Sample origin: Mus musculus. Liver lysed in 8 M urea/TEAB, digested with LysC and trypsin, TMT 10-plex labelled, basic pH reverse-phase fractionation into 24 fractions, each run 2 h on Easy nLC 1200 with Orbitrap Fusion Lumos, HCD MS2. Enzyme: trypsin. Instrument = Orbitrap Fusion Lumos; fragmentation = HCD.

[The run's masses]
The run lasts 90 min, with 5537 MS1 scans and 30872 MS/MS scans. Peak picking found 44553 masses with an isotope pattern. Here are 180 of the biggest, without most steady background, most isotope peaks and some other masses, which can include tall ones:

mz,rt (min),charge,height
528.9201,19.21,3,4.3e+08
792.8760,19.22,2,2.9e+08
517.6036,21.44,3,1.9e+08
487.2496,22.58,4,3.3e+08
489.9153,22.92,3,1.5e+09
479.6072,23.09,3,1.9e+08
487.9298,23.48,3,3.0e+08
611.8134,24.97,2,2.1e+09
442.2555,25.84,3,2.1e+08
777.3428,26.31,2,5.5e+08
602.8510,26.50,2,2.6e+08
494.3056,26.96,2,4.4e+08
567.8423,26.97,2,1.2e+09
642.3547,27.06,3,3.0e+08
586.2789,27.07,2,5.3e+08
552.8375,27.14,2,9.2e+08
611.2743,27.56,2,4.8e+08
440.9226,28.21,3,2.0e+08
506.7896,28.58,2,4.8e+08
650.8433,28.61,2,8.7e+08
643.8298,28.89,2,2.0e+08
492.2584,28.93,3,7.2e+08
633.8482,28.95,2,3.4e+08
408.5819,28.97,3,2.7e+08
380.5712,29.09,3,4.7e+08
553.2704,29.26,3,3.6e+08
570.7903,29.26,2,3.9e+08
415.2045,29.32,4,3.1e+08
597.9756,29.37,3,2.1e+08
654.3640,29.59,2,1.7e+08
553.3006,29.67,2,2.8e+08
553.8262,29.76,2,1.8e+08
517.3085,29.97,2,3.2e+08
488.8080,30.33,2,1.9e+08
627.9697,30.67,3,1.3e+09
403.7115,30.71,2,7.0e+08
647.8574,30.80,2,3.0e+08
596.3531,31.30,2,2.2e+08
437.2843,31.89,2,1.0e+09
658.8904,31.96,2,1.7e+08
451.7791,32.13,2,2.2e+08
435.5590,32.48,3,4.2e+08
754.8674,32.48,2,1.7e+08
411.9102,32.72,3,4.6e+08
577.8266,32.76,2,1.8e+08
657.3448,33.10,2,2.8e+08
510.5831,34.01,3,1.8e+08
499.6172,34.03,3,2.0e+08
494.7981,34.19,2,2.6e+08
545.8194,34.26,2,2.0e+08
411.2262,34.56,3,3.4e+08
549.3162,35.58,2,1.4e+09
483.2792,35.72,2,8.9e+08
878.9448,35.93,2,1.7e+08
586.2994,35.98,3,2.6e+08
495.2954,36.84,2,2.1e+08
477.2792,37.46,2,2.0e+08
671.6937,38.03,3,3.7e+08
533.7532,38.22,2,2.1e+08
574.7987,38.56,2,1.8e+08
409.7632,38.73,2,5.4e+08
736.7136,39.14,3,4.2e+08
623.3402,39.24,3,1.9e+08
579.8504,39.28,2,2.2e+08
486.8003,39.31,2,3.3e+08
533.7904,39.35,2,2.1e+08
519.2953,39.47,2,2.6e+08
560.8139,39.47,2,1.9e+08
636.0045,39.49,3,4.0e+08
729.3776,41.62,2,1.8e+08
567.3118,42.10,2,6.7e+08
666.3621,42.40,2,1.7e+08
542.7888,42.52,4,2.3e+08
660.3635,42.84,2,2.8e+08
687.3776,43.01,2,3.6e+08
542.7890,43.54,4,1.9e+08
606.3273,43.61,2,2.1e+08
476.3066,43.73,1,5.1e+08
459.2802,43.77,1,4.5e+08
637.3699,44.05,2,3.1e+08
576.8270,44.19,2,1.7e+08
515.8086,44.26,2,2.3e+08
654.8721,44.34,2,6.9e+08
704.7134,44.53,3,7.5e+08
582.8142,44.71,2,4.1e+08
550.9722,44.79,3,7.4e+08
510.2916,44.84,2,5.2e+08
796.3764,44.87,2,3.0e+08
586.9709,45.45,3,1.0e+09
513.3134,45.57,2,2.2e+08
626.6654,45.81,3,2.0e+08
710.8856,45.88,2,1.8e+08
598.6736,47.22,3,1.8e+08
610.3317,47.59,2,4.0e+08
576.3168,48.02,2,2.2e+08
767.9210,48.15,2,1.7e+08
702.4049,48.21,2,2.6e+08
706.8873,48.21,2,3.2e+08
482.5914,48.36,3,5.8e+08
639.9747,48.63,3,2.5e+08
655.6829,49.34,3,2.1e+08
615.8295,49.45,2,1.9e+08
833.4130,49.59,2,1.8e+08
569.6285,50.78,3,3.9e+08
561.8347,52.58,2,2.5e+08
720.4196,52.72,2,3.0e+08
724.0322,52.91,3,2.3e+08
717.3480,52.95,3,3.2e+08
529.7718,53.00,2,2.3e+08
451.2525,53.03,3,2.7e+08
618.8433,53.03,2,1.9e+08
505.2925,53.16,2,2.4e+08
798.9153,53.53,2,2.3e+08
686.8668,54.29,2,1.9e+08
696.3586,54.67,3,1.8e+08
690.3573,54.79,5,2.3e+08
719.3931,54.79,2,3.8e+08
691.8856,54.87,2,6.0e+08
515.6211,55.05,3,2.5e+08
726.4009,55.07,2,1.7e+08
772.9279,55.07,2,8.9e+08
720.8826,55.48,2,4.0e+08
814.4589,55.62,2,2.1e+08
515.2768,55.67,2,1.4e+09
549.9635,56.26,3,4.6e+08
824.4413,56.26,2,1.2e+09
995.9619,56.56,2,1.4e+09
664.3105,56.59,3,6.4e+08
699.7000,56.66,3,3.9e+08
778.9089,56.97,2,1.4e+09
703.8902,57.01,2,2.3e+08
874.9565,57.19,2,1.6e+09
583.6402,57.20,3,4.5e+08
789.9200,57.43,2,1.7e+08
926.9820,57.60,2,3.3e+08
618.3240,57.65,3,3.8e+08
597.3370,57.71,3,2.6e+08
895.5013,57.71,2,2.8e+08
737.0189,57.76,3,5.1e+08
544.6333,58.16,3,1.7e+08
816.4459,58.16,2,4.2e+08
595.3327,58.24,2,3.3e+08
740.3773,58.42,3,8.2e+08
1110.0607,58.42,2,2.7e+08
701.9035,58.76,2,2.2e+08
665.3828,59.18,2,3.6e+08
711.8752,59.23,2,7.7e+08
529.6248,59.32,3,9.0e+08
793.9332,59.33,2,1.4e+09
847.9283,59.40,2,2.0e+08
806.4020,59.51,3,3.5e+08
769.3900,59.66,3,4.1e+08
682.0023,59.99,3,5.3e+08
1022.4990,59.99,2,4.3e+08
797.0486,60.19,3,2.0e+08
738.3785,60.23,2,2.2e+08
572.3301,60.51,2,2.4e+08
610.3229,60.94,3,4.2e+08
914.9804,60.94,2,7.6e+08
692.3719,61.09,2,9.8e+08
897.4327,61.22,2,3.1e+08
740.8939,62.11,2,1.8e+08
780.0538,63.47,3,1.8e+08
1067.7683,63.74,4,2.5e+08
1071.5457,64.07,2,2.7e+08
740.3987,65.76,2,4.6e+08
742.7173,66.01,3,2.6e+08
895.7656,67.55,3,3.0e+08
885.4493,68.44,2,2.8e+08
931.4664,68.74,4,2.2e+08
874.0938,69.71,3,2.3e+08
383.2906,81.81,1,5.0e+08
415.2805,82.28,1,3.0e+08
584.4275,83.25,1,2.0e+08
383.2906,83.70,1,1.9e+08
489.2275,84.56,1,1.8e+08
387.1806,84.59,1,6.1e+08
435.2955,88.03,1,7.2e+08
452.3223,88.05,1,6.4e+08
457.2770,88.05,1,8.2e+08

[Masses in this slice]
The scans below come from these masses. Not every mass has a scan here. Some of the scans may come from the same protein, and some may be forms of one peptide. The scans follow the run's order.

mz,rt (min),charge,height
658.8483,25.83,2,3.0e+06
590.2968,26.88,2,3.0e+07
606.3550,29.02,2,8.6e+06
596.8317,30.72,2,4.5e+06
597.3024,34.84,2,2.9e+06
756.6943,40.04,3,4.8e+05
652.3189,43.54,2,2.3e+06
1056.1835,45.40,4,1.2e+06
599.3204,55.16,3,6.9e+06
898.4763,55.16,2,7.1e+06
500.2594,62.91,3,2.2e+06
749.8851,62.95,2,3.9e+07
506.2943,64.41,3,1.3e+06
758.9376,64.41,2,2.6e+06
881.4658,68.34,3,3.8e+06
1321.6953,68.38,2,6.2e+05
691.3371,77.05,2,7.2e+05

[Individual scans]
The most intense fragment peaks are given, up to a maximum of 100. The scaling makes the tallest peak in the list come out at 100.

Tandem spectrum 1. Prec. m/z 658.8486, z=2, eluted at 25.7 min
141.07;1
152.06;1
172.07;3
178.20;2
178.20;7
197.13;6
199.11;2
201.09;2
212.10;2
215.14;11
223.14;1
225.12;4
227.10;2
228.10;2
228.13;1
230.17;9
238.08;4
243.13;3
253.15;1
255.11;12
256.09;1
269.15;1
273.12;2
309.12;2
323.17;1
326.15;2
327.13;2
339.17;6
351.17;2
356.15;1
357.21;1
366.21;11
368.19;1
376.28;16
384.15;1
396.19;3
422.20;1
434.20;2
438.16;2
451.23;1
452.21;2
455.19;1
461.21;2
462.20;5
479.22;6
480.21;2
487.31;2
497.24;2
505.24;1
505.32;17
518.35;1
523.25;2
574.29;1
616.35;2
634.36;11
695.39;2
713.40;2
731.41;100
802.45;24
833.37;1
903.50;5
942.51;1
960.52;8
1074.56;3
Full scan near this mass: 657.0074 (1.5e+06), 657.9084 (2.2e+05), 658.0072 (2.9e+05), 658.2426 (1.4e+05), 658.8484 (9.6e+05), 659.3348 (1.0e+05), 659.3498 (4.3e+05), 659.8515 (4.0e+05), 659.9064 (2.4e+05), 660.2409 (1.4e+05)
Best match: ELNGTAPEEK[TMT6plex]
Confidence: very strong
Matched peaks:
m/z 731.41: y4
m/z 802.45: y5
m/z 505.32: y2
m/z 376.28: y1
m/z 255.11: int. NGT-H2O
m/z 634.36: y3
m/z 215.14: a2
m/z 230.17: whole tag
m/z 960.52: y7
m/z 339.17: b3-H2O
m/z 903.50: y6
m/z 225.12: b2-H2O
m/z 172.07: int. NG
m/z 1074.56: y8
m/z 396.19: b4-H2O
m/z 243.13: b2
m/z 616.35: y3-H2O
m/z 713.40: y4-H2O
m/z 497.24: b5-H2O
m/z 273.12: int. NGT
m/z 487.31: y2-H2O
m/z 227.10: int. PE
m/z 199.11: int. PE-CO
m/z 942.51: y7-H2O
m/z 228.13: int. LN
m/z 356.15: int. PEE

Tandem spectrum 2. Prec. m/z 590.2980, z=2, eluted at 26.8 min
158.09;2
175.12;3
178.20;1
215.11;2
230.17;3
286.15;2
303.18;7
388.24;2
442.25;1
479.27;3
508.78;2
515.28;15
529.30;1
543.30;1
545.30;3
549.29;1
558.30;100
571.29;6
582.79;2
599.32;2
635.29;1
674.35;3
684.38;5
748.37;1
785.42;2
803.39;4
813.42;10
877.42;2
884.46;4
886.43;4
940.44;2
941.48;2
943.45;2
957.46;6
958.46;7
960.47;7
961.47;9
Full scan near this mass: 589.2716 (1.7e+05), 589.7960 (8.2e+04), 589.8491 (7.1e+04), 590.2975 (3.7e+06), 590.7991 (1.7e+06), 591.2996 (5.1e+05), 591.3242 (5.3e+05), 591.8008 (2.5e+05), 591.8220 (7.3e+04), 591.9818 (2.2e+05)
Best match: [TMT6plex]-M[Oxidation]EELEAGR
Confidence: strong
Matched peaks:
m/z 558.30: precursor-CH4SO²⁺
m/z 813.42: b5-CH4SO
m/z 303.18: y3
m/z 571.29: b3-CH4SO
m/z 684.38: b4-CH4SO
m/z 803.39: y7
m/z 884.46: b6-CH4SO
m/z 230.17: whole tag
m/z 175.12: y1
m/z 545.30: y5
m/z 674.35: y6
m/z 158.09: y1-NH3
m/z 941.48: b7-CH4SO
m/z 215.11: y2-NH3
m/z 877.42: b5
m/z 286.15: y3-NH3
m/z 635.29: b3
m/z 442.25: b2-CH4SO
m/z 748.37: b4

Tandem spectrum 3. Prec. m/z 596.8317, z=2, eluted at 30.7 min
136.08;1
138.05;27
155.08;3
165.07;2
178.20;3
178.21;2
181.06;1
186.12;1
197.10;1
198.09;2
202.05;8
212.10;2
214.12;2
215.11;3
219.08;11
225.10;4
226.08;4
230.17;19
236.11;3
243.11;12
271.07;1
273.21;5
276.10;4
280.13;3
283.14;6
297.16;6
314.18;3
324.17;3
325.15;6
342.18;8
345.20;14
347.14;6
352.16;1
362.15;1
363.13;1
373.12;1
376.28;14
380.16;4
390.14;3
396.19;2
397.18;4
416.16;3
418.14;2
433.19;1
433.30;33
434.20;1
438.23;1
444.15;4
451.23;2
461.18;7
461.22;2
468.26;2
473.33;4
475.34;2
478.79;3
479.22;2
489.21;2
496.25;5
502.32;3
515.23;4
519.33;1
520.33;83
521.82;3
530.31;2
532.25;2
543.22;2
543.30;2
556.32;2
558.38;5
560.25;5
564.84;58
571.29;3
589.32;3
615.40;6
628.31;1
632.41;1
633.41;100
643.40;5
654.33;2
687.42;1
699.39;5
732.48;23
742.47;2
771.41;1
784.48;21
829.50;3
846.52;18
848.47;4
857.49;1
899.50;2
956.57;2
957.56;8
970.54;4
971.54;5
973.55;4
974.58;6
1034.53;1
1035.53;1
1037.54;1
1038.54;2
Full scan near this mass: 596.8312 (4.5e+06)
Best match: AM[Oxidation]QNVLSGK[TMT6plex]
Confidence: very strong
Matched peaks:
m/z 633.41: y4
m/z 520.33: y3
m/z 433.30: y2
m/z 732.48: y5
m/z 230.17: whole tag
m/z 846.52: y6
m/z 376.28: y1
m/z 243.11: int. QN
m/z 219.08: b2
m/z 957.56: y7-NH3
m/z 342.18: int. QNV
m/z 461.18: b4
m/z 347.14: b3
m/z 615.40: y4-H2O
m/z 974.58: y7
m/z 283.14: b3-CH4SO
m/z 496.25: b5-CH4SO
m/z 560.25: b5
m/z 444.15: b4-NH3
m/z 276.10: int. M[Oxidation]Q
m/z 397.18: b4-CH4SO
m/z 829.50: y6-NH3
m/z 390.14: int. M[Oxidation]QN
m/z 155.08: b2-CH4SO
m/z 478.79: y7-H2O²⁺
m/z 215.11: int. QN-CO
m/z 502.32: y3-H2O
m/z 214.12: int. NV
m/z 543.22: b5-NH3
m/z 489.21: int. M[Oxidation]QNV
m/z 532.25: a5
m/z 956.57: y7-H2O
m/z 186.12: int. NV-CO
m/z 433.19: a4

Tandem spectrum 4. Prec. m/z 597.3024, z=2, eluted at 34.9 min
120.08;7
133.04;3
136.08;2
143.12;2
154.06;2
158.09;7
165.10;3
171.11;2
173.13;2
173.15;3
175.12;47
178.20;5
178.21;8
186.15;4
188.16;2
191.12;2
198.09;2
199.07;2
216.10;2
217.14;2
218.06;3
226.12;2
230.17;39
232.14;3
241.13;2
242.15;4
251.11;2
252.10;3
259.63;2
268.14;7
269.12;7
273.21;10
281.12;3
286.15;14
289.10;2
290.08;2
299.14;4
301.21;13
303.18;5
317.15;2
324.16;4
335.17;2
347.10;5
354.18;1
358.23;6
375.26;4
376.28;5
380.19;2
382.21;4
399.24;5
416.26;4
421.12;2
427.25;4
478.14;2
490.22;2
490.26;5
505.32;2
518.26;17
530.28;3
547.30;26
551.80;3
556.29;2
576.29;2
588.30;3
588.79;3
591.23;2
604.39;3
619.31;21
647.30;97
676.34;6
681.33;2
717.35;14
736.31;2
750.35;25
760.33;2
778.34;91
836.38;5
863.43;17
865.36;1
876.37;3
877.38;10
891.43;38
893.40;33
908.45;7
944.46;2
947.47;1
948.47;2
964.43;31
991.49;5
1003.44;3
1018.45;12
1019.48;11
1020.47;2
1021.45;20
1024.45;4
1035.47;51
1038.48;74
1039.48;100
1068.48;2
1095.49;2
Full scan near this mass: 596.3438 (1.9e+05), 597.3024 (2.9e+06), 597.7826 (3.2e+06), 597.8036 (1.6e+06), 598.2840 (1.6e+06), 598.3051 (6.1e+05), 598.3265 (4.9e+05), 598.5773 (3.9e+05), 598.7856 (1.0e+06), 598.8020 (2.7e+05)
Best match: [TMT6plex]-AGC[Carbamidomethyl]EMLQR
Confidence: very strong
Matched peaks:
m/z 647.30: b4
m/z 778.34: b5
m/z 175.12: y1
m/z 230.17: whole tag
m/z 891.43: b6
m/z 893.40: y7
m/z 547.30: y4
m/z 750.35: a5
m/z 619.31: a4
m/z 518.26: b3
m/z 863.43: a6
m/z 286.15: y2-NH3
m/z 301.21: b1
m/z 1019.48: b7
m/z 273.21: a1
m/z 158.09: y1-NH3
m/z 358.23: b2
m/z 676.34: y5
m/z 399.24: y3-NH3
m/z 991.49: a7
m/z 490.26: a3
m/z 347.10: int. GC[Carbamidomethyl]E
m/z 303.18: y2
m/z 836.38: y6
m/z 242.15: int. LQ
m/z 416.26: y3
m/z 876.37: y7-NH3
m/z 588.30: precursor-H2O²⁺
m/z 218.06: int. GC[Carbamidomethyl]
m/z 133.04: imm C(cam)
m/z 588.79: precursor-NH3²⁺
m/z 530.28: y4-NH3
m/z 290.08: int. C[Carbamidomethyl]E
m/z 760.33: b5-H2O
m/z 478.14: int. GC[Carbamidomethyl]EM
m/z 421.12: int. C[Carbamidomethyl]EM

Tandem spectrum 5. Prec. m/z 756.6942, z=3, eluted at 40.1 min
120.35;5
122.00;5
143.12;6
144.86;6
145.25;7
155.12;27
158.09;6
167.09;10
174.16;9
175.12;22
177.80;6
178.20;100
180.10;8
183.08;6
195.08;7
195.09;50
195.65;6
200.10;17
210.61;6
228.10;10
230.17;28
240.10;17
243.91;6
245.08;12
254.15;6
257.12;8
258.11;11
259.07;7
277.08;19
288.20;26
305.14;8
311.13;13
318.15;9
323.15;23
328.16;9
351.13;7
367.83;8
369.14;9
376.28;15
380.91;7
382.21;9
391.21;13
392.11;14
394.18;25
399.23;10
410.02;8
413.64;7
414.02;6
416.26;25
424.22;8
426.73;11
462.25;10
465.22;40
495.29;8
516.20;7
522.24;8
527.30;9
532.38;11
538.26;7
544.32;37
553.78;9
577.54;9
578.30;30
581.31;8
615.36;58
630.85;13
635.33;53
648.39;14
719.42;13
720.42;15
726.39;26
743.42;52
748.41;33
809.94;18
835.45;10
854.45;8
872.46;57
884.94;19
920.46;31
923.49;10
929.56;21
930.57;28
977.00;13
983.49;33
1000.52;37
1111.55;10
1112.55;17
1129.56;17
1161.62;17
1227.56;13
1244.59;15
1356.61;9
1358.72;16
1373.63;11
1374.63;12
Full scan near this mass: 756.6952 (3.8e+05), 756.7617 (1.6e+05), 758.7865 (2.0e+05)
Best match: GHQAALGLM[Oxidation]EDEQEQAQQLR
Confidence: very strong
Matched peaks:
m/z 615.36: y5
m/z 872.46: y7
m/z 635.33: b7
m/z 743.42: y6
m/z 195.09: b2
m/z 465.22: b5
m/z 1000.52: y8
m/z 544.32: y4
m/z 983.49: y8-NH3
m/z 748.41: b8
m/z 578.30: b6
m/z 288.20: y2
m/z 726.39: y6-NH3
m/z 416.26: y3
m/z 394.18: b4
m/z 323.15: b3
m/z 175.12: y1
m/z 277.08: int. M[Oxidation]E
m/z 1129.56: y9
m/z 200.10: int. QA
m/z 240.10: int. EQ-H2O
m/z 720.42: a8
m/z 1244.59: y10
m/z 392.11: int. M[Oxidation]ED
m/z 1227.56: y10-NH3
m/z 245.08: int. ED
m/z 1374.63: y11 M+1
m/z 1373.63: y11
m/z 258.11: int. EQ
m/z 399.23: y3-NH3
m/z 1111.55: y9-H2O
m/z 167.09: a2
m/z 1356.61: y11-NH3
m/z 318.15: int. GLM[Oxidation]
m/z 527.30: y4-NH3
m/z 328.16: int. QAQ
m/z 257.12: int. QQ
m/z 305.14: b3-H2O
m/z 854.45: y7-H2O
m/z 259.07: int. M[Oxidation]E-H2O
m/z 158.09: y1-NH3

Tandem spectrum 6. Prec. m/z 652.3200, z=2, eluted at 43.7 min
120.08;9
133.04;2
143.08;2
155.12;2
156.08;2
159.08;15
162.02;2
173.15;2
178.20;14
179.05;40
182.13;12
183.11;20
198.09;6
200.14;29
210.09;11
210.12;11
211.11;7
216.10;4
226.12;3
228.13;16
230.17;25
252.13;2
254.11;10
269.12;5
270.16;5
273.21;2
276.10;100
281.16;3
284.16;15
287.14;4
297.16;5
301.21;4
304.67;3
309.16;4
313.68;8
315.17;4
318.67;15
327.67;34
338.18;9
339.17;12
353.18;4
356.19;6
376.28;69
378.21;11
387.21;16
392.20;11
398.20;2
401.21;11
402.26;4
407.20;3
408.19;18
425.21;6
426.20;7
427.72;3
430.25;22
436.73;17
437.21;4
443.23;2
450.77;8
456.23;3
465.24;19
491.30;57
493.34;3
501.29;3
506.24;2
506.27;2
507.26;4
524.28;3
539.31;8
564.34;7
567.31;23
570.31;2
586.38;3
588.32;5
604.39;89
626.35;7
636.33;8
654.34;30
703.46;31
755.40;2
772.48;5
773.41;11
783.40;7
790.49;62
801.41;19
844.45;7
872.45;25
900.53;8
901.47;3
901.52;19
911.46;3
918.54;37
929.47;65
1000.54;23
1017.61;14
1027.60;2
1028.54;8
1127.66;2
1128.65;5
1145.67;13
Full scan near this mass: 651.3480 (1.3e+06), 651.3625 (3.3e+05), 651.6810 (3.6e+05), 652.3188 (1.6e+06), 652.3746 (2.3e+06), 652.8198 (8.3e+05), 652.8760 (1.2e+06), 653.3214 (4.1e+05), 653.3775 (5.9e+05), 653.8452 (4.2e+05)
Best match: [TMT6plex]-AEHSFAGVPC[Carbamidomethyl]
Confidence: very strong
Matched peaks:
m/z 276.10: y2
m/z 929.47: b7
m/z 179.05: y1
m/z 654.34: b4
m/z 872.45: b6
m/z 230.17: whole tag
m/z 1000.54: a8
m/z 567.31: b3
m/z 430.25: b2
m/z 801.41: b5
m/z 465.24: b7²⁺
m/z 436.73: b6²⁺
m/z 228.13: int. AGV
m/z 392.20: b5-H2O²⁺
m/z 401.21: b5²⁺
m/z 773.41: a5
m/z 120.08: imm F
m/z 1028.54: b8
m/z 636.33: b4-H2O
m/z 539.31: a3
m/z 844.45: a6
m/z 626.35: a4
m/z 783.40: b5-H2O
m/z 301.21: b1
m/z 402.26: a2
m/z 901.47: a7
m/z 427.72: b6-H2O²⁺
m/z 911.46: b7-H2O
m/z 456.23: b7-H2O²⁺
m/z 273.21: a1
m/z 133.04: imm C(cam)

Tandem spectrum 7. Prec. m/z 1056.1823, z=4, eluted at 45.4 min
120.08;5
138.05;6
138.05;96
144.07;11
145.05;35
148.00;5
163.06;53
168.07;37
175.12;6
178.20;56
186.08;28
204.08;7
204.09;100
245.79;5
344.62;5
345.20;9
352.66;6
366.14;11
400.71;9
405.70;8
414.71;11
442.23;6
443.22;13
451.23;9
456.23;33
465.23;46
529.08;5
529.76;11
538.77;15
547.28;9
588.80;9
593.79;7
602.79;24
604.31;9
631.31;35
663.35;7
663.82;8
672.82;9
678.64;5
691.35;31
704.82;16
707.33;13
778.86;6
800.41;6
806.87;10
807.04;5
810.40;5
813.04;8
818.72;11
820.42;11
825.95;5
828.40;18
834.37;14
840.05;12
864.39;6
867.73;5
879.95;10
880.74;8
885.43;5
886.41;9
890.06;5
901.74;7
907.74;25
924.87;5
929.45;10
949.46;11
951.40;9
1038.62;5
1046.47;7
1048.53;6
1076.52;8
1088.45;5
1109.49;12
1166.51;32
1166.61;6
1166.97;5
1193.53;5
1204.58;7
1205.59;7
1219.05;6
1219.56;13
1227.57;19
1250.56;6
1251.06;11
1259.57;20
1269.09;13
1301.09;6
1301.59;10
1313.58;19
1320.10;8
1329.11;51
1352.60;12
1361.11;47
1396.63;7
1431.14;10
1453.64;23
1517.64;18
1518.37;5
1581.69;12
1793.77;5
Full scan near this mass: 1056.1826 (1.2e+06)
Best match: [TMT6plex]-DTTGSHTFQGM[Oxidation]FGC[Carbamidomethyl]EITNN[Glycan:HexNAc2Hex8]R selected as M+1
Confidence: strong
Matched peaks:
m/z 204.09: HexNAc
m/z 138.05: HexNAc fragment
m/z 1361.11: Y1²⁺
m/z 465.23: b7²⁺
m/z 168.07: HexNAc-2H2O
m/z 631.31: b10²⁺
m/z 456.23: b7-H2O²⁺
m/z 691.35: b5
m/z 186.08: HexNAc-H2O
m/z 907.74: Y1³⁺
m/z 602.79: b9²⁺
m/z 1259.57: Y0²⁺
m/z 828.40: b6
m/z 704.82: b11²⁺
m/z 538.77: b8²⁺
m/z 840.05: Y0³⁺
m/z 414.71: b6²⁺
m/z 529.76: b8-H2O²⁺
m/z 366.14: HexHexNAc
m/z 144.07: HexNAc fragment
m/z 929.45: b7
m/z 806.87: b13²⁺
m/z 345.20: b1
m/z 604.31: b4
m/z 951.40: b15²⁺
m/z 1076.52: b8
m/z 405.70: b6-H2O²⁺
m/z 1205.59: b9 M+1
m/z 593.79: b9-H2O²⁺
m/z 663.35: a5
m/z 1204.58: b9
m/z 1048.53: a8
m/z 1250.56: y11-CH4SO
m/z 800.41: a6
m/z 175.12: y1
m/z 1193.53: y10-CH4SO
m/z 810.40: b6-H2O
m/z 120.08: imm F

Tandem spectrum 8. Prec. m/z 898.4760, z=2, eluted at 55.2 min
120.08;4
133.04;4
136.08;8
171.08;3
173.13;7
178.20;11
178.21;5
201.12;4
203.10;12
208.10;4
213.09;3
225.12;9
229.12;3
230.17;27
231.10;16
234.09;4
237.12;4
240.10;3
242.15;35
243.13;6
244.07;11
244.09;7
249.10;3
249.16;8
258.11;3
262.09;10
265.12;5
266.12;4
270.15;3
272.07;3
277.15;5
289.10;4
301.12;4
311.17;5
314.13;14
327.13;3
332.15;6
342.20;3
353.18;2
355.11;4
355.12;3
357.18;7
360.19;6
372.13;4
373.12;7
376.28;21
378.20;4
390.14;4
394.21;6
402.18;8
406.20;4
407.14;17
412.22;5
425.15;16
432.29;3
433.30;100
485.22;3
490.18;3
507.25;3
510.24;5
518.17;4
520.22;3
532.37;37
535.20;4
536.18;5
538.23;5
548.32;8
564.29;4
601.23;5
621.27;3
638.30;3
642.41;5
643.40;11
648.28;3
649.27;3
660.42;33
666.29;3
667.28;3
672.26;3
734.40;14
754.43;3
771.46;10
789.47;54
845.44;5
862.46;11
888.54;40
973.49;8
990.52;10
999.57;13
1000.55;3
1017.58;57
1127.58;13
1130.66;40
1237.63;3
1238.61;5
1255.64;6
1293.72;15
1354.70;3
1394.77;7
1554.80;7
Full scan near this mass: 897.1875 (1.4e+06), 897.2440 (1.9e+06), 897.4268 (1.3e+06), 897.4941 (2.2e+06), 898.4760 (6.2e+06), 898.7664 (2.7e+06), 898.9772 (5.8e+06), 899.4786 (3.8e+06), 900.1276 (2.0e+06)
Best match: LQC[Carbamidomethyl]TYIEVEQVGK[TMT6plex]
Confidence: very strong
Matched peaks:
m/z 433.30: y2
m/z 1017.58: y7
m/z 789.47: y5
m/z 1130.66: y8
m/z 888.54: y6
m/z 532.37: y3
m/z 242.15: b2
m/z 660.42: y4
m/z 230.17: whole tag
m/z 376.28: y1
m/z 407.14: int. C[Carbamidomethyl]TY-H2O
m/z 425.15: int. C[Carbamidomethyl]TY
m/z 1293.72: y9
m/z 999.57: y7-H2O
m/z 643.40: y4-NH3
m/z 244.07: int. C[Carbamidomethyl]T-H2O
m/z 771.46: y5-H2O
m/z 262.09: int. C[Carbamidomethyl]T
m/z 225.12: b2-NH3
m/z 402.18: b3
m/z 249.16: int. YI-CO
m/z 136.08: imm Y
m/z 1394.77: y10
m/z 357.18: int. VEQ
m/z 1554.80: y11
m/z 360.19: int. TYI-H2O
m/z 243.13: int. IE
m/z 265.12: int. TY
m/z 538.23: int. C[Carbamidomethyl]TYI
m/z 277.15: int. YI
m/z 642.41: y4-H2O
m/z 289.10: int. QC[Carbamidomethyl]
m/z 372.13: int. QC[Carbamidomethyl]T-H2O
m/z 378.20: int. TYI
m/z 237.12: int. TY-CO
m/z 201.12: int. EV-CO
m/z 234.09: int. C[Carbamidomethyl]T-CO
m/z 406.20: int. YIE
m/z 390.14: int. QC[Carbamidomethyl]T
m/z 133.04: imm C(cam)
m/z 638.30: a5
m/z 229.12: int. EV
m/z 258.11: int. EQ
m/z 648.28: b5-H2O
m/z 649.27: b5-NH3
m/z 485.22: b4-H2O
m/z 507.25: int. TYIE
m/z 1000.55: y7-NH3
m/z 666.29: b5
m/z 342.20: int. IEV
m/z 240.10: int. EQ-H2O

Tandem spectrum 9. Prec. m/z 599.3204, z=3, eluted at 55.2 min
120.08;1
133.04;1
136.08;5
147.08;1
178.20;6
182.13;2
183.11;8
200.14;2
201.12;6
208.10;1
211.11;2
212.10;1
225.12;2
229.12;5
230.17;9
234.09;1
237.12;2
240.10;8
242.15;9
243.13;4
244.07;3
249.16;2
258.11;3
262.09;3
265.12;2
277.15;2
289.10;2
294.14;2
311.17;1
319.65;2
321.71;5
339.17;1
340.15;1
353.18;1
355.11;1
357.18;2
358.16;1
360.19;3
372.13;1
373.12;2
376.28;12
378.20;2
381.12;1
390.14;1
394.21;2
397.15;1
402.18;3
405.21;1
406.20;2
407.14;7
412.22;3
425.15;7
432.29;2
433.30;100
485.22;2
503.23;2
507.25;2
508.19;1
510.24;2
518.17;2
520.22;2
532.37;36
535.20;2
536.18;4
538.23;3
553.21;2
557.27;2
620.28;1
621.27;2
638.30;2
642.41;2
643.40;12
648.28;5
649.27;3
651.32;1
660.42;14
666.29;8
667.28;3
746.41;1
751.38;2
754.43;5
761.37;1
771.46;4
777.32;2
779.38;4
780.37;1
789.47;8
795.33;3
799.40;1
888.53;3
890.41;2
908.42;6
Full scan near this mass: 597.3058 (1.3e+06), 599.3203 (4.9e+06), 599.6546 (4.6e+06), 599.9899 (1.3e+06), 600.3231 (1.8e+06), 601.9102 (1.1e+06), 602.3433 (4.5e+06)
Same neutral mass as scan 8, in a different charge state and at about the same time. The peaks in common include scan 8's b3, b5, y1, y2, y3, y4, y5 and y6.
Best match: LQC[Carbamidomethyl]TYIEVEQVGK[TMT6plex]
Confidence: very strong
Matched peaks:
m/z 433.30: y2
m/z 532.37: y3
m/z 660.42: y4
m/z 376.28: y1
m/z 643.40: y4-NH3
m/z 230.17: whole tag
m/z 242.15: b2
m/z 240.10: int. EQ-H2O
m/z 789.47: y5
m/z 666.29: b5
m/z 425.15: int. C[Carbamidomethyl]TY
m/z 407.14: int. C[Carbamidomethyl]TY-H2O
m/z 908.42: b7
m/z 201.12: int. EV-CO
m/z 136.08: imm Y
m/z 229.12: int. EV
m/z 648.28: b5-H2O
m/z 779.38: b6
m/z 243.13: int. IE
m/z 771.46: y5-H2O
m/z 258.11: int. EQ
m/z 538.23: int. C[Carbamidomethyl]TYI
m/z 402.18: b3
m/z 244.07: int. C[Carbamidomethyl]T-H2O
m/z 262.09: int. C[Carbamidomethyl]T
m/z 888.53: y6
m/z 649.27: b5-NH3
m/z 360.19: int. TYI-H2O
m/z 225.12: b2-NH3
m/z 503.23: b4
m/z 642.41: y4-H2O
m/z 249.16: int. YI-CO
m/z 638.30: a5
m/z 890.41: b7-H2O
m/z 406.20: int. YIE
m/z 277.15: int. YI
m/z 265.12: int. TY
m/z 507.25: int. TYIE
m/z 211.11: int. EV-H2O
m/z 289.10: int. QC[Carbamidomethyl]
m/z 357.18: int. VEQ
m/z 553.21: int. QC[Carbamidomethyl]TY
m/z 237.12: int. TY-CO
m/z 751.38: a6
m/z 378.20: int. TYI
m/z 485.22: b4-H2O
m/z 372.13: int. QC[Carbamidomethyl]T-H2O
m/z 761.37: b6-H2O
m/z 133.04: imm C(cam)
m/z 234.09: int. C[Carbamidomethyl]T-CO
m/z 340.15: int. EVE-H2O
m/z 339.17: int. VEQ-H2O
m/z 358.16: int. EVE
m/z 390.14: int. QC[Carbamidomethyl]T

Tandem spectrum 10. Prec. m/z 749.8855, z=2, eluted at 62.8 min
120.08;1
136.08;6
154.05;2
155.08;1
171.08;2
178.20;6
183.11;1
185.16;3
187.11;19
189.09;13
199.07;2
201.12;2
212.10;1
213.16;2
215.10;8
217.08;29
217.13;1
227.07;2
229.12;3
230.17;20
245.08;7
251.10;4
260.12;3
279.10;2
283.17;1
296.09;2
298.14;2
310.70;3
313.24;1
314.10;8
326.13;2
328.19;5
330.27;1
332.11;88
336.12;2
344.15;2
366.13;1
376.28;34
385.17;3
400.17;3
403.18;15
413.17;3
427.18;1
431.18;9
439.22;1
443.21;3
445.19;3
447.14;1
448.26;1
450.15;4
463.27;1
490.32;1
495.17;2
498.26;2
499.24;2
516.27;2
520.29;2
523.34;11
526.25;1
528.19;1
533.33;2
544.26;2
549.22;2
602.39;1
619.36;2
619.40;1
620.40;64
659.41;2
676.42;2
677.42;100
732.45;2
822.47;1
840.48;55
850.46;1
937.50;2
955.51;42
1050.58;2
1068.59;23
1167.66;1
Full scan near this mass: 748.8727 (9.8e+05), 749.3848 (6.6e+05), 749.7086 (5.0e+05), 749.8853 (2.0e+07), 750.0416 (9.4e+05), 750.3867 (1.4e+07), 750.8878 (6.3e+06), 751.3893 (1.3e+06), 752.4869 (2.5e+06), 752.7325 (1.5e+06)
Best match: SEDVLDYGPFK[TMT6plex]
Confidence: very strong
Matched peaks:
m/z 677.42: y4
m/z 332.11: b3
m/z 620.40: y3
m/z 840.48: y5
m/z 955.51: y6
m/z 376.28: y1
m/z 217.08: b2
m/z 1068.59: y7
m/z 230.17: whole tag
m/z 187.11: int. DV-CO
m/z 403.18: a4
m/z 189.09: a2
m/z 523.34: y2
m/z 431.18: b4
m/z 215.10: int. DV
m/z 314.10: b3-H2O
m/z 245.08: int. ED
m/z 136.08: imm Y
m/z 328.19: int. DVL
m/z 251.10: int. DY-CO
m/z 413.17: b4-H2O
m/z 443.21: int. DVLD
m/z 229.12: int. LD
m/z 185.16: int. VL-CO
m/z 201.12: int. LD-CO
m/z 937.50: y6-H2O
m/z 344.15: int. EDV
m/z 227.07: int. ED-H2O
m/z 1050.58: y7-H2O
m/z 279.10: int. DY
m/z 199.07: b2-H2O
m/z 326.13: int. EDV-H2O
m/z 659.41: y4-H2O
m/z 213.16: int. VL
m/z 516.27: a5
m/z 544.26: b5
m/z 336.12: int. DYG
m/z 120.08: imm F
m/z 526.25: b5-H2O
m/z 1167.66: y8
m/z 602.39: y3-H2O
m/z 155.08: int. GP

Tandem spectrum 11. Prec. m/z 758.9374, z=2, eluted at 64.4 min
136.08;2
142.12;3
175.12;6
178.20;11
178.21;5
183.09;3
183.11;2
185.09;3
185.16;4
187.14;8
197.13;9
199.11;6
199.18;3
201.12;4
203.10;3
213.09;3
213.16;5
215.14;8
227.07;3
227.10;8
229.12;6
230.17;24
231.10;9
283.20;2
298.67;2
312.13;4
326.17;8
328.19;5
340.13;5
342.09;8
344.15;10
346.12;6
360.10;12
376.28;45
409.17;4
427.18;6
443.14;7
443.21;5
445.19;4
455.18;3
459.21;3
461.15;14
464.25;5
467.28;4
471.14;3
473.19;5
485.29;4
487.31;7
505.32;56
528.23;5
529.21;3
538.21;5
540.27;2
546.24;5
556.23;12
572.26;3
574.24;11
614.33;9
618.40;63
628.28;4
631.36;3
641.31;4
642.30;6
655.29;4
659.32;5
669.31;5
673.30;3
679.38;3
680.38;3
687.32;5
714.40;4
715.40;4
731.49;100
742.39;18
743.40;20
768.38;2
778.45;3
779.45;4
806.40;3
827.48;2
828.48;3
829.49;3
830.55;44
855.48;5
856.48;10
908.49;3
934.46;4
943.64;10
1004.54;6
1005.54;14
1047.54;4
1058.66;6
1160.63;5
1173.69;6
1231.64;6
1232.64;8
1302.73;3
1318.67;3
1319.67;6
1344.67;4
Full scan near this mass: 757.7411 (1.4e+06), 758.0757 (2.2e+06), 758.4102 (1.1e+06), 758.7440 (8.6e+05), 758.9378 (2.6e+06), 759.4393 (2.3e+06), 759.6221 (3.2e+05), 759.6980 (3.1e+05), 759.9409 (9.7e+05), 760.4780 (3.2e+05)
Best match: LTEDDLVLLEK[TMT6plex]
Confidence: very strong
Matched peaks:
m/z 731.49: y4
m/z 618.40: y3
m/z 505.32: y2
m/z 376.28: y1
m/z 830.55: y5
m/z 230.17: whole tag
m/z 461.15: int. TEDD
m/z 556.23: b5-H2O
m/z 360.10: int. EDD
m/z 574.24: b5
m/z 344.15: int. DDL
m/z 943.64: y6
m/z 197.13: b2-H2O
m/z 231.10: int. TE
m/z 215.14: b2
m/z 187.14: a2
m/z 342.09: int. EDD-H2O
m/z 326.17: b3-H2O
m/z 487.31: y2-H2O
m/z 346.12: int. TED
m/z 229.12: int. DL
m/z 1173.69: y8
m/z 1058.66: y7
m/z 669.31: b6-H2O
m/z 473.19: int. EDDL
m/z 213.16: int. LV
m/z 443.21: int. DDLV
m/z 328.19: int. DLV
m/z 659.32: a6
m/z 687.32: b6
m/z 546.24: a5
m/z 201.12: int. DL-CO
m/z 185.16: int. LV-CO
m/z 203.10: int. TE-CO
m/z 213.09: int. TE-H2O
m/z 459.21: b4
m/z 1302.73: y9
m/z 768.38: b7-H2O

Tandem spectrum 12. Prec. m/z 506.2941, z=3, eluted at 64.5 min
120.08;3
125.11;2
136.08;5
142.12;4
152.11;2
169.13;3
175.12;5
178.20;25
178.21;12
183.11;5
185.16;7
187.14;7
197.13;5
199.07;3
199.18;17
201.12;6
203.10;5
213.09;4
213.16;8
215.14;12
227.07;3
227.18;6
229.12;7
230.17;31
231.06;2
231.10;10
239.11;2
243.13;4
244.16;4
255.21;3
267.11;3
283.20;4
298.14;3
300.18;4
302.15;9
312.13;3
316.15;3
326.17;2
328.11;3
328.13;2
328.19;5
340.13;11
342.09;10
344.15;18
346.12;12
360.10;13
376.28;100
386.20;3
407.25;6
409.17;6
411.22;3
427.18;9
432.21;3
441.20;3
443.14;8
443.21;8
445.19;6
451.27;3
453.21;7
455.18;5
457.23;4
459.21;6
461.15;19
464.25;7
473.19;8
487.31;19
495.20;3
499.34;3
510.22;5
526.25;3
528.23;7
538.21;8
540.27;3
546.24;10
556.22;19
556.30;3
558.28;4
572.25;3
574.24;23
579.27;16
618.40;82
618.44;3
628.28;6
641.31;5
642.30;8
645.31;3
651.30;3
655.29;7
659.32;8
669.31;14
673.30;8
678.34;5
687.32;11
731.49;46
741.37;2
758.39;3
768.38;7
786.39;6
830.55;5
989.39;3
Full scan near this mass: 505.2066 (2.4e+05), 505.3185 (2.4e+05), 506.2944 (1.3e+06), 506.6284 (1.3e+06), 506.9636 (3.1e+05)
Same neutral mass as scan 11, at another charge and at about the same time. Shared peaks include that scan's b2, b4, b5, b6, y1, y3, y4 and y5.
Best match: LTEDDLVLLEK[TMT6plex]
Confidence: very strong
Matched peaks:
m/z 376.28: y1
m/z 618.40: y3
m/z 731.49: y4
m/z 230.17: whole tag
m/z 574.24: b5
m/z 487.31: y2-H2O
m/z 556.22: b5-H2O
m/z 461.15: int. TEDD
m/z 344.15: int. DDL
m/z 199.18: int. LL-CO
m/z 669.31: b6-H2O
m/z 360.10: int. EDD
m/z 215.14: b2
m/z 346.12: int. TED
m/z 687.32: b6
m/z 342.09: int. EDD-H2O
m/z 546.24: a5
m/z 231.10: int. TE
m/z 443.21: int. DDLV
m/z 473.19: int. EDDL
m/z 213.16: int. LV
m/z 659.32: a6
m/z 185.16: int. LV-CO
m/z 229.12: int. DL
m/z 187.14: a2
m/z 768.38: b7-H2O
m/z 201.12: int. DL-CO
m/z 459.21: b4
m/z 227.18: int. LL
m/z 786.39: b7
m/z 203.10: int. TE-CO
m/z 197.13: b2-H2O
m/z 328.19: int. DLV
m/z 830.55: y5
m/z 243.13: int. LE
m/z 213.09: int. TE-H2O
m/z 244.16: y2-H2O²⁺
m/z 758.39: a7
m/z 328.11: int. TED-H2O
m/z 441.20: b4-H2O
m/z 231.06: int. DD
m/z 326.17: b3-H2O

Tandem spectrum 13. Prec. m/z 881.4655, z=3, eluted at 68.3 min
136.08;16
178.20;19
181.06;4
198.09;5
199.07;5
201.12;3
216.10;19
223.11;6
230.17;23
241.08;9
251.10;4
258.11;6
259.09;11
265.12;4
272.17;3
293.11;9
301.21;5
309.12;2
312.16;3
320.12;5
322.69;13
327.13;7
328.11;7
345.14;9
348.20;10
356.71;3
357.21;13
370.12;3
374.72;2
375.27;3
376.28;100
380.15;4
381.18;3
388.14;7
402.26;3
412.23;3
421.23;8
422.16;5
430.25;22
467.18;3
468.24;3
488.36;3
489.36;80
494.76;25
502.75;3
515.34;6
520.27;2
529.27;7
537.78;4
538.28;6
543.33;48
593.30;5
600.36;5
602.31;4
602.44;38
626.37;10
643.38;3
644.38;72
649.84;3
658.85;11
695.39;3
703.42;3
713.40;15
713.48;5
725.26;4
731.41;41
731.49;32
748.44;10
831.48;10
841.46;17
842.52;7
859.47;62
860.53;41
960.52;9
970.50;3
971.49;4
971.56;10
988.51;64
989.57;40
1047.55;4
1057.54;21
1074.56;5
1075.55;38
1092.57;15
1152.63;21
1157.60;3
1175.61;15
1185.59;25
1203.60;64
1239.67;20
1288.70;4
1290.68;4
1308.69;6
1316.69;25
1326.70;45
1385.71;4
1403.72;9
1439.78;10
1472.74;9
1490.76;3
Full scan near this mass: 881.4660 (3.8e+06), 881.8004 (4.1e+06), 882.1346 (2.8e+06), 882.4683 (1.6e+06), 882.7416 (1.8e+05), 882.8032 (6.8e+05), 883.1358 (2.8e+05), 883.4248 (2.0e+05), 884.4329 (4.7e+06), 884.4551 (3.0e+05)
Best match: [TMT6plex]-AEITSQESQISSYEEELLK[TMT6plex]
Confidence: very strong
Matched peaks:
m/z 376.28: y1
m/z 489.36: y2
m/z 644.38: b4
m/z 1203.60: b9
m/z 988.51: b7
m/z 859.47: b6
m/z 543.33: b3
m/z 1326.70: y9
m/z 731.41: b5
m/z 860.53: y5
m/z 989.57: y6
m/z 602.44: y3
m/z 1075.55: b8
m/z 731.49: y4
m/z 1316.69: b10
m/z 1185.59: b9-H2O
m/z 230.17: whole tag
m/z 430.25: b2
m/z 1152.63: y7
m/z 1057.54: b8-H2O
m/z 1239.67: y8
m/z 216.10: int. SQ
m/z 841.46: b6-H2O
m/z 136.08: imm Y
m/z 713.40: b5-H2O
m/z 1175.61: a9
m/z 259.09: int. EE
m/z 626.37: b4-H2O
m/z 831.48: a6
m/z 971.56: y6-H2O
m/z 1439.78: y10
m/z 345.14: int. SQE
m/z 241.08: int. EE-H2O
m/z 960.52: a7
m/z 1403.72: b11
m/z 1472.74: b12-H2O
m/z 293.11: int. YE
m/z 388.14: int. EEE
m/z 327.13: int. SQE-H2O
m/z 842.52: y5-H2O
m/z 223.11: int. SY-CO
m/z 258.11: int. QE
m/z 515.34: a3
m/z 1308.69: y9-H2O
m/z 713.48: y4-H2O
m/z 301.21: b1
m/z 198.09: int. SQ-H2O
m/z 422.16: int. YEE
m/z 251.10: int. SY
m/z 1385.71: b11-H2O
m/z 1288.70: a10
m/z 265.12: int. YE-CO
m/z 971.49: b7-NH3
m/z 380.15: int. SYE
m/z 1047.55: a8
m/z 370.12: int. EEE-H2O
m/z 703.42: a5
m/z 1490.76: b12
m/z 467.18: int. SSYE
m/z 402.26: a2
m/z 970.50: b7-H2O
m/z 201.12: int. IS

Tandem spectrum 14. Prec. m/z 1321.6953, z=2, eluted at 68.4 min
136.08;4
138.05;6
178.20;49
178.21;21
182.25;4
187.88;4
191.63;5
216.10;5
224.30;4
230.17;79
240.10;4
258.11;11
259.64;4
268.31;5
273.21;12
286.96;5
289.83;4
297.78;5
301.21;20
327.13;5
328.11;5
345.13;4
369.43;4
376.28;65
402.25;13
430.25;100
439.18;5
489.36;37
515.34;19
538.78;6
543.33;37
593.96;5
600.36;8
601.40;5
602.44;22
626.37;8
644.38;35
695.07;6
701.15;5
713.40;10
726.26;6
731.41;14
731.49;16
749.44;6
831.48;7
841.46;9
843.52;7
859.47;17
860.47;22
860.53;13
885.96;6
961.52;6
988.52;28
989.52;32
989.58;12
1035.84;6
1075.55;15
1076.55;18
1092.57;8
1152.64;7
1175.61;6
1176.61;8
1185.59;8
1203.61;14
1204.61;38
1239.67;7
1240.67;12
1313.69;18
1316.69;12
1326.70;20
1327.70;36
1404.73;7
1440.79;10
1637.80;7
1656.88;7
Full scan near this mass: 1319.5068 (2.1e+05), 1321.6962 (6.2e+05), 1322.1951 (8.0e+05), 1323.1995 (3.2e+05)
Same neutral mass as scan 13, at another charge and at about the same time. The peaks in common include scan 13's y2, y3, y4, y5, y6, y7, y8 and y9.
Best match: [TMT6plex]-AEITSQESQISSYEEELLK[TMT6plex]
Confidence: very strong
Matched peaks:
m/z 430.25: b2
m/z 230.17: whole tag
m/z 376.28: y1
m/z 543.33: b3
m/z 489.36: y2
m/z 644.38: b4
m/z 989.52: b7 M+1
m/z 988.52: b7
m/z 602.44: y3
m/z 1326.70: y9
m/z 301.21: b1
m/z 515.34: a3
m/z 1076.55: b8 M+1
m/z 859.47: b6
m/z 731.49: y4
m/z 1075.55: b8
m/z 731.41: b5
m/z 1203.61: b9
m/z 402.25: a2
m/z 860.53: y5
m/z 1316.69: b10
m/z 989.58: y6
m/z 273.21: a1
m/z 258.11: int. QE
m/z 713.40: b5-H2O
m/z 841.46: b6-H2O
m/z 1176.61: a9 M+1
m/z 1185.59: b9-H2O
m/z 626.37: b4-H2O
m/z 1152.64: y7
m/z 1239.67: y8
m/z 831.48: a6
m/z 1175.61: a9
m/z 216.10: int. SQ
m/z 240.10: int. QE-H2O
m/z 136.08: imm Y

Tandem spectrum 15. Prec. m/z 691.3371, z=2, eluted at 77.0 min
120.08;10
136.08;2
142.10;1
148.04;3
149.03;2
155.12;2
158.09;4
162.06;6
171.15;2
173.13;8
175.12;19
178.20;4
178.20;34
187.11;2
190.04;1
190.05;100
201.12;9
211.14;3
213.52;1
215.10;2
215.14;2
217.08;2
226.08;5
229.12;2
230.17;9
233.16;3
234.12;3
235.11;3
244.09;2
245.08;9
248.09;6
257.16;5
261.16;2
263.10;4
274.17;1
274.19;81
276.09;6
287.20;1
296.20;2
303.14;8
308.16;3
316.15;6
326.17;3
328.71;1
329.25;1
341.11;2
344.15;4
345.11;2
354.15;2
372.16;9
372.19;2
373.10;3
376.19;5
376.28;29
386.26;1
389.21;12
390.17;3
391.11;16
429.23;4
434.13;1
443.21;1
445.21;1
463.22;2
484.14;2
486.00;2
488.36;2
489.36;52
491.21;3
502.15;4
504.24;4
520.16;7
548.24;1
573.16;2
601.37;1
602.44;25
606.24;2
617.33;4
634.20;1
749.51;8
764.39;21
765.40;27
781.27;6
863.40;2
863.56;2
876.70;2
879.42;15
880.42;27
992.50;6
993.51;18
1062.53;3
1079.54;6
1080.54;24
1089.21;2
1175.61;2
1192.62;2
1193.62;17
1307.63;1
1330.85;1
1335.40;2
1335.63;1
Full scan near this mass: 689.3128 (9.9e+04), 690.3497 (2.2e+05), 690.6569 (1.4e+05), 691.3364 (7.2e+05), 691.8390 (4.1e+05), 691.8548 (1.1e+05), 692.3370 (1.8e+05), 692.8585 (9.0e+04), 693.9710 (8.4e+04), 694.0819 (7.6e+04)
Best match: [Acetyl]-M[Oxidation]LSLDFLDDVR
Confidence: very strong
Matched peaks:
m/z 190.05: b1
m/z 274.19: y2
m/z 764.39: y6
m/z 175.12: y1
m/z 879.42: y7
m/z 389.21: y3
m/z 120.08: imm F
m/z 201.12: int. LS
m/z 372.16: b3-H2O
m/z 173.13: int. LS-CO
m/z 303.14: b2
m/z 1079.54: y9
m/z 162.06: a1
m/z 316.15: int. SLD
m/z 992.50: y8
m/z 257.16: y2-NH3
m/z 376.19: int. LDF
m/z 617.33: y5
m/z 263.10: int. DF
m/z 344.15: int. LDD
m/z 504.24: y4
m/z 158.09: y1-NH3
m/z 429.23: int. LSLD
m/z 233.16: int. FL-CO
m/z 235.11: int. DF-CO
m/z 390.17: b3
m/z 491.21: int. DFLD
m/z 326.17: b3-CH4SO
m/z 1192.62: y10
m/z 463.22: int. SLDF
m/z 215.10: int. DV
m/z 261.16: int. FL
m/z 229.12: int. LD
m/z 187.11: int. DV-CO
m/z 372.19: y3-NH3
m/z 443.21: int. LDDV

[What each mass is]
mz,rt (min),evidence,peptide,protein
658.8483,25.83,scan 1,ELNGTAPEEK[TMT6plex],Plaa
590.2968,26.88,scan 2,[TMT6plex]-M[Oxidation]EELEAGR,Galk1
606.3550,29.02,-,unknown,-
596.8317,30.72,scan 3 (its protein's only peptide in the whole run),AM[Oxidation]QNVLSGK[TMT6plex],Ndufa2 (rests on one peptide)
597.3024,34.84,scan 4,[TMT6plex]-AGC[Carbamidomethyl]EMLQR,Scrn2
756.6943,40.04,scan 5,GHQAALGLM[Oxidation]EDEQEQAQQLR,Scrn2
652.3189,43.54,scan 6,[TMT6plex]-AEHSFAGVPC[Carbamidomethyl],Galk1
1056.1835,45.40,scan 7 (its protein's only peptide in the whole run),[TMT6plex]-DTTGSHTFQGM[Oxidation]FGC[Carbamidomethyl]EITNN[Glycan:HexNAc2Hex8]R selected as M+1,Azgp1 (rests on one peptide)
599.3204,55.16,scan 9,LQC[Carbamidomethyl]TYIEVEQVGK[TMT6plex],Scrn2
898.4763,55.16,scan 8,LQC[Carbamidomethyl]TYIEVEQVGK[TMT6plex],Scrn2
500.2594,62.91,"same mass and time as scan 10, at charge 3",SEDVLDYGPFK[TMT6plex],Rpn1
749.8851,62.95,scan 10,SEDVLDYGPFK[TMT6plex],Rpn1
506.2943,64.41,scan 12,LTEDDLVLLEK[TMT6plex],Plaa
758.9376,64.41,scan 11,LTEDDLVLLEK[TMT6plex],Plaa
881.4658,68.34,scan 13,[TMT6plex]-AEITSQESQISSYEEELLK[TMT6plex],Eps15
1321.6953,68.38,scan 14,[TMT6plex]-AEITSQESQISSYEEELLK[TMT6plex],Eps15
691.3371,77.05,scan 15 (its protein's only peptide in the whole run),[Acetyl]-M[Oxidation]LSLDFLDDVR,Sec11a (rests on one peptide)

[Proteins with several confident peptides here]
- Scans 1, 11 and 12: 2 peptides of Phospholipase A-2-activating protein (Plaa, P27612). These scans cover residues 557-566 and 568-578 of its 794 residues.
- Scans 2 and 6: 2 peptides of Galactokinase (Galk1, Q9R0N0). These scans cover residues 173-182 and 260-267 of its 392 residues.
- Scans 4, 5, 8 and 9: 3 peptides of Secernin-2 (Scrn2, Q8VCA8). These scans cover residues 57-69, 248-255 and 361-380 of its 425 residues.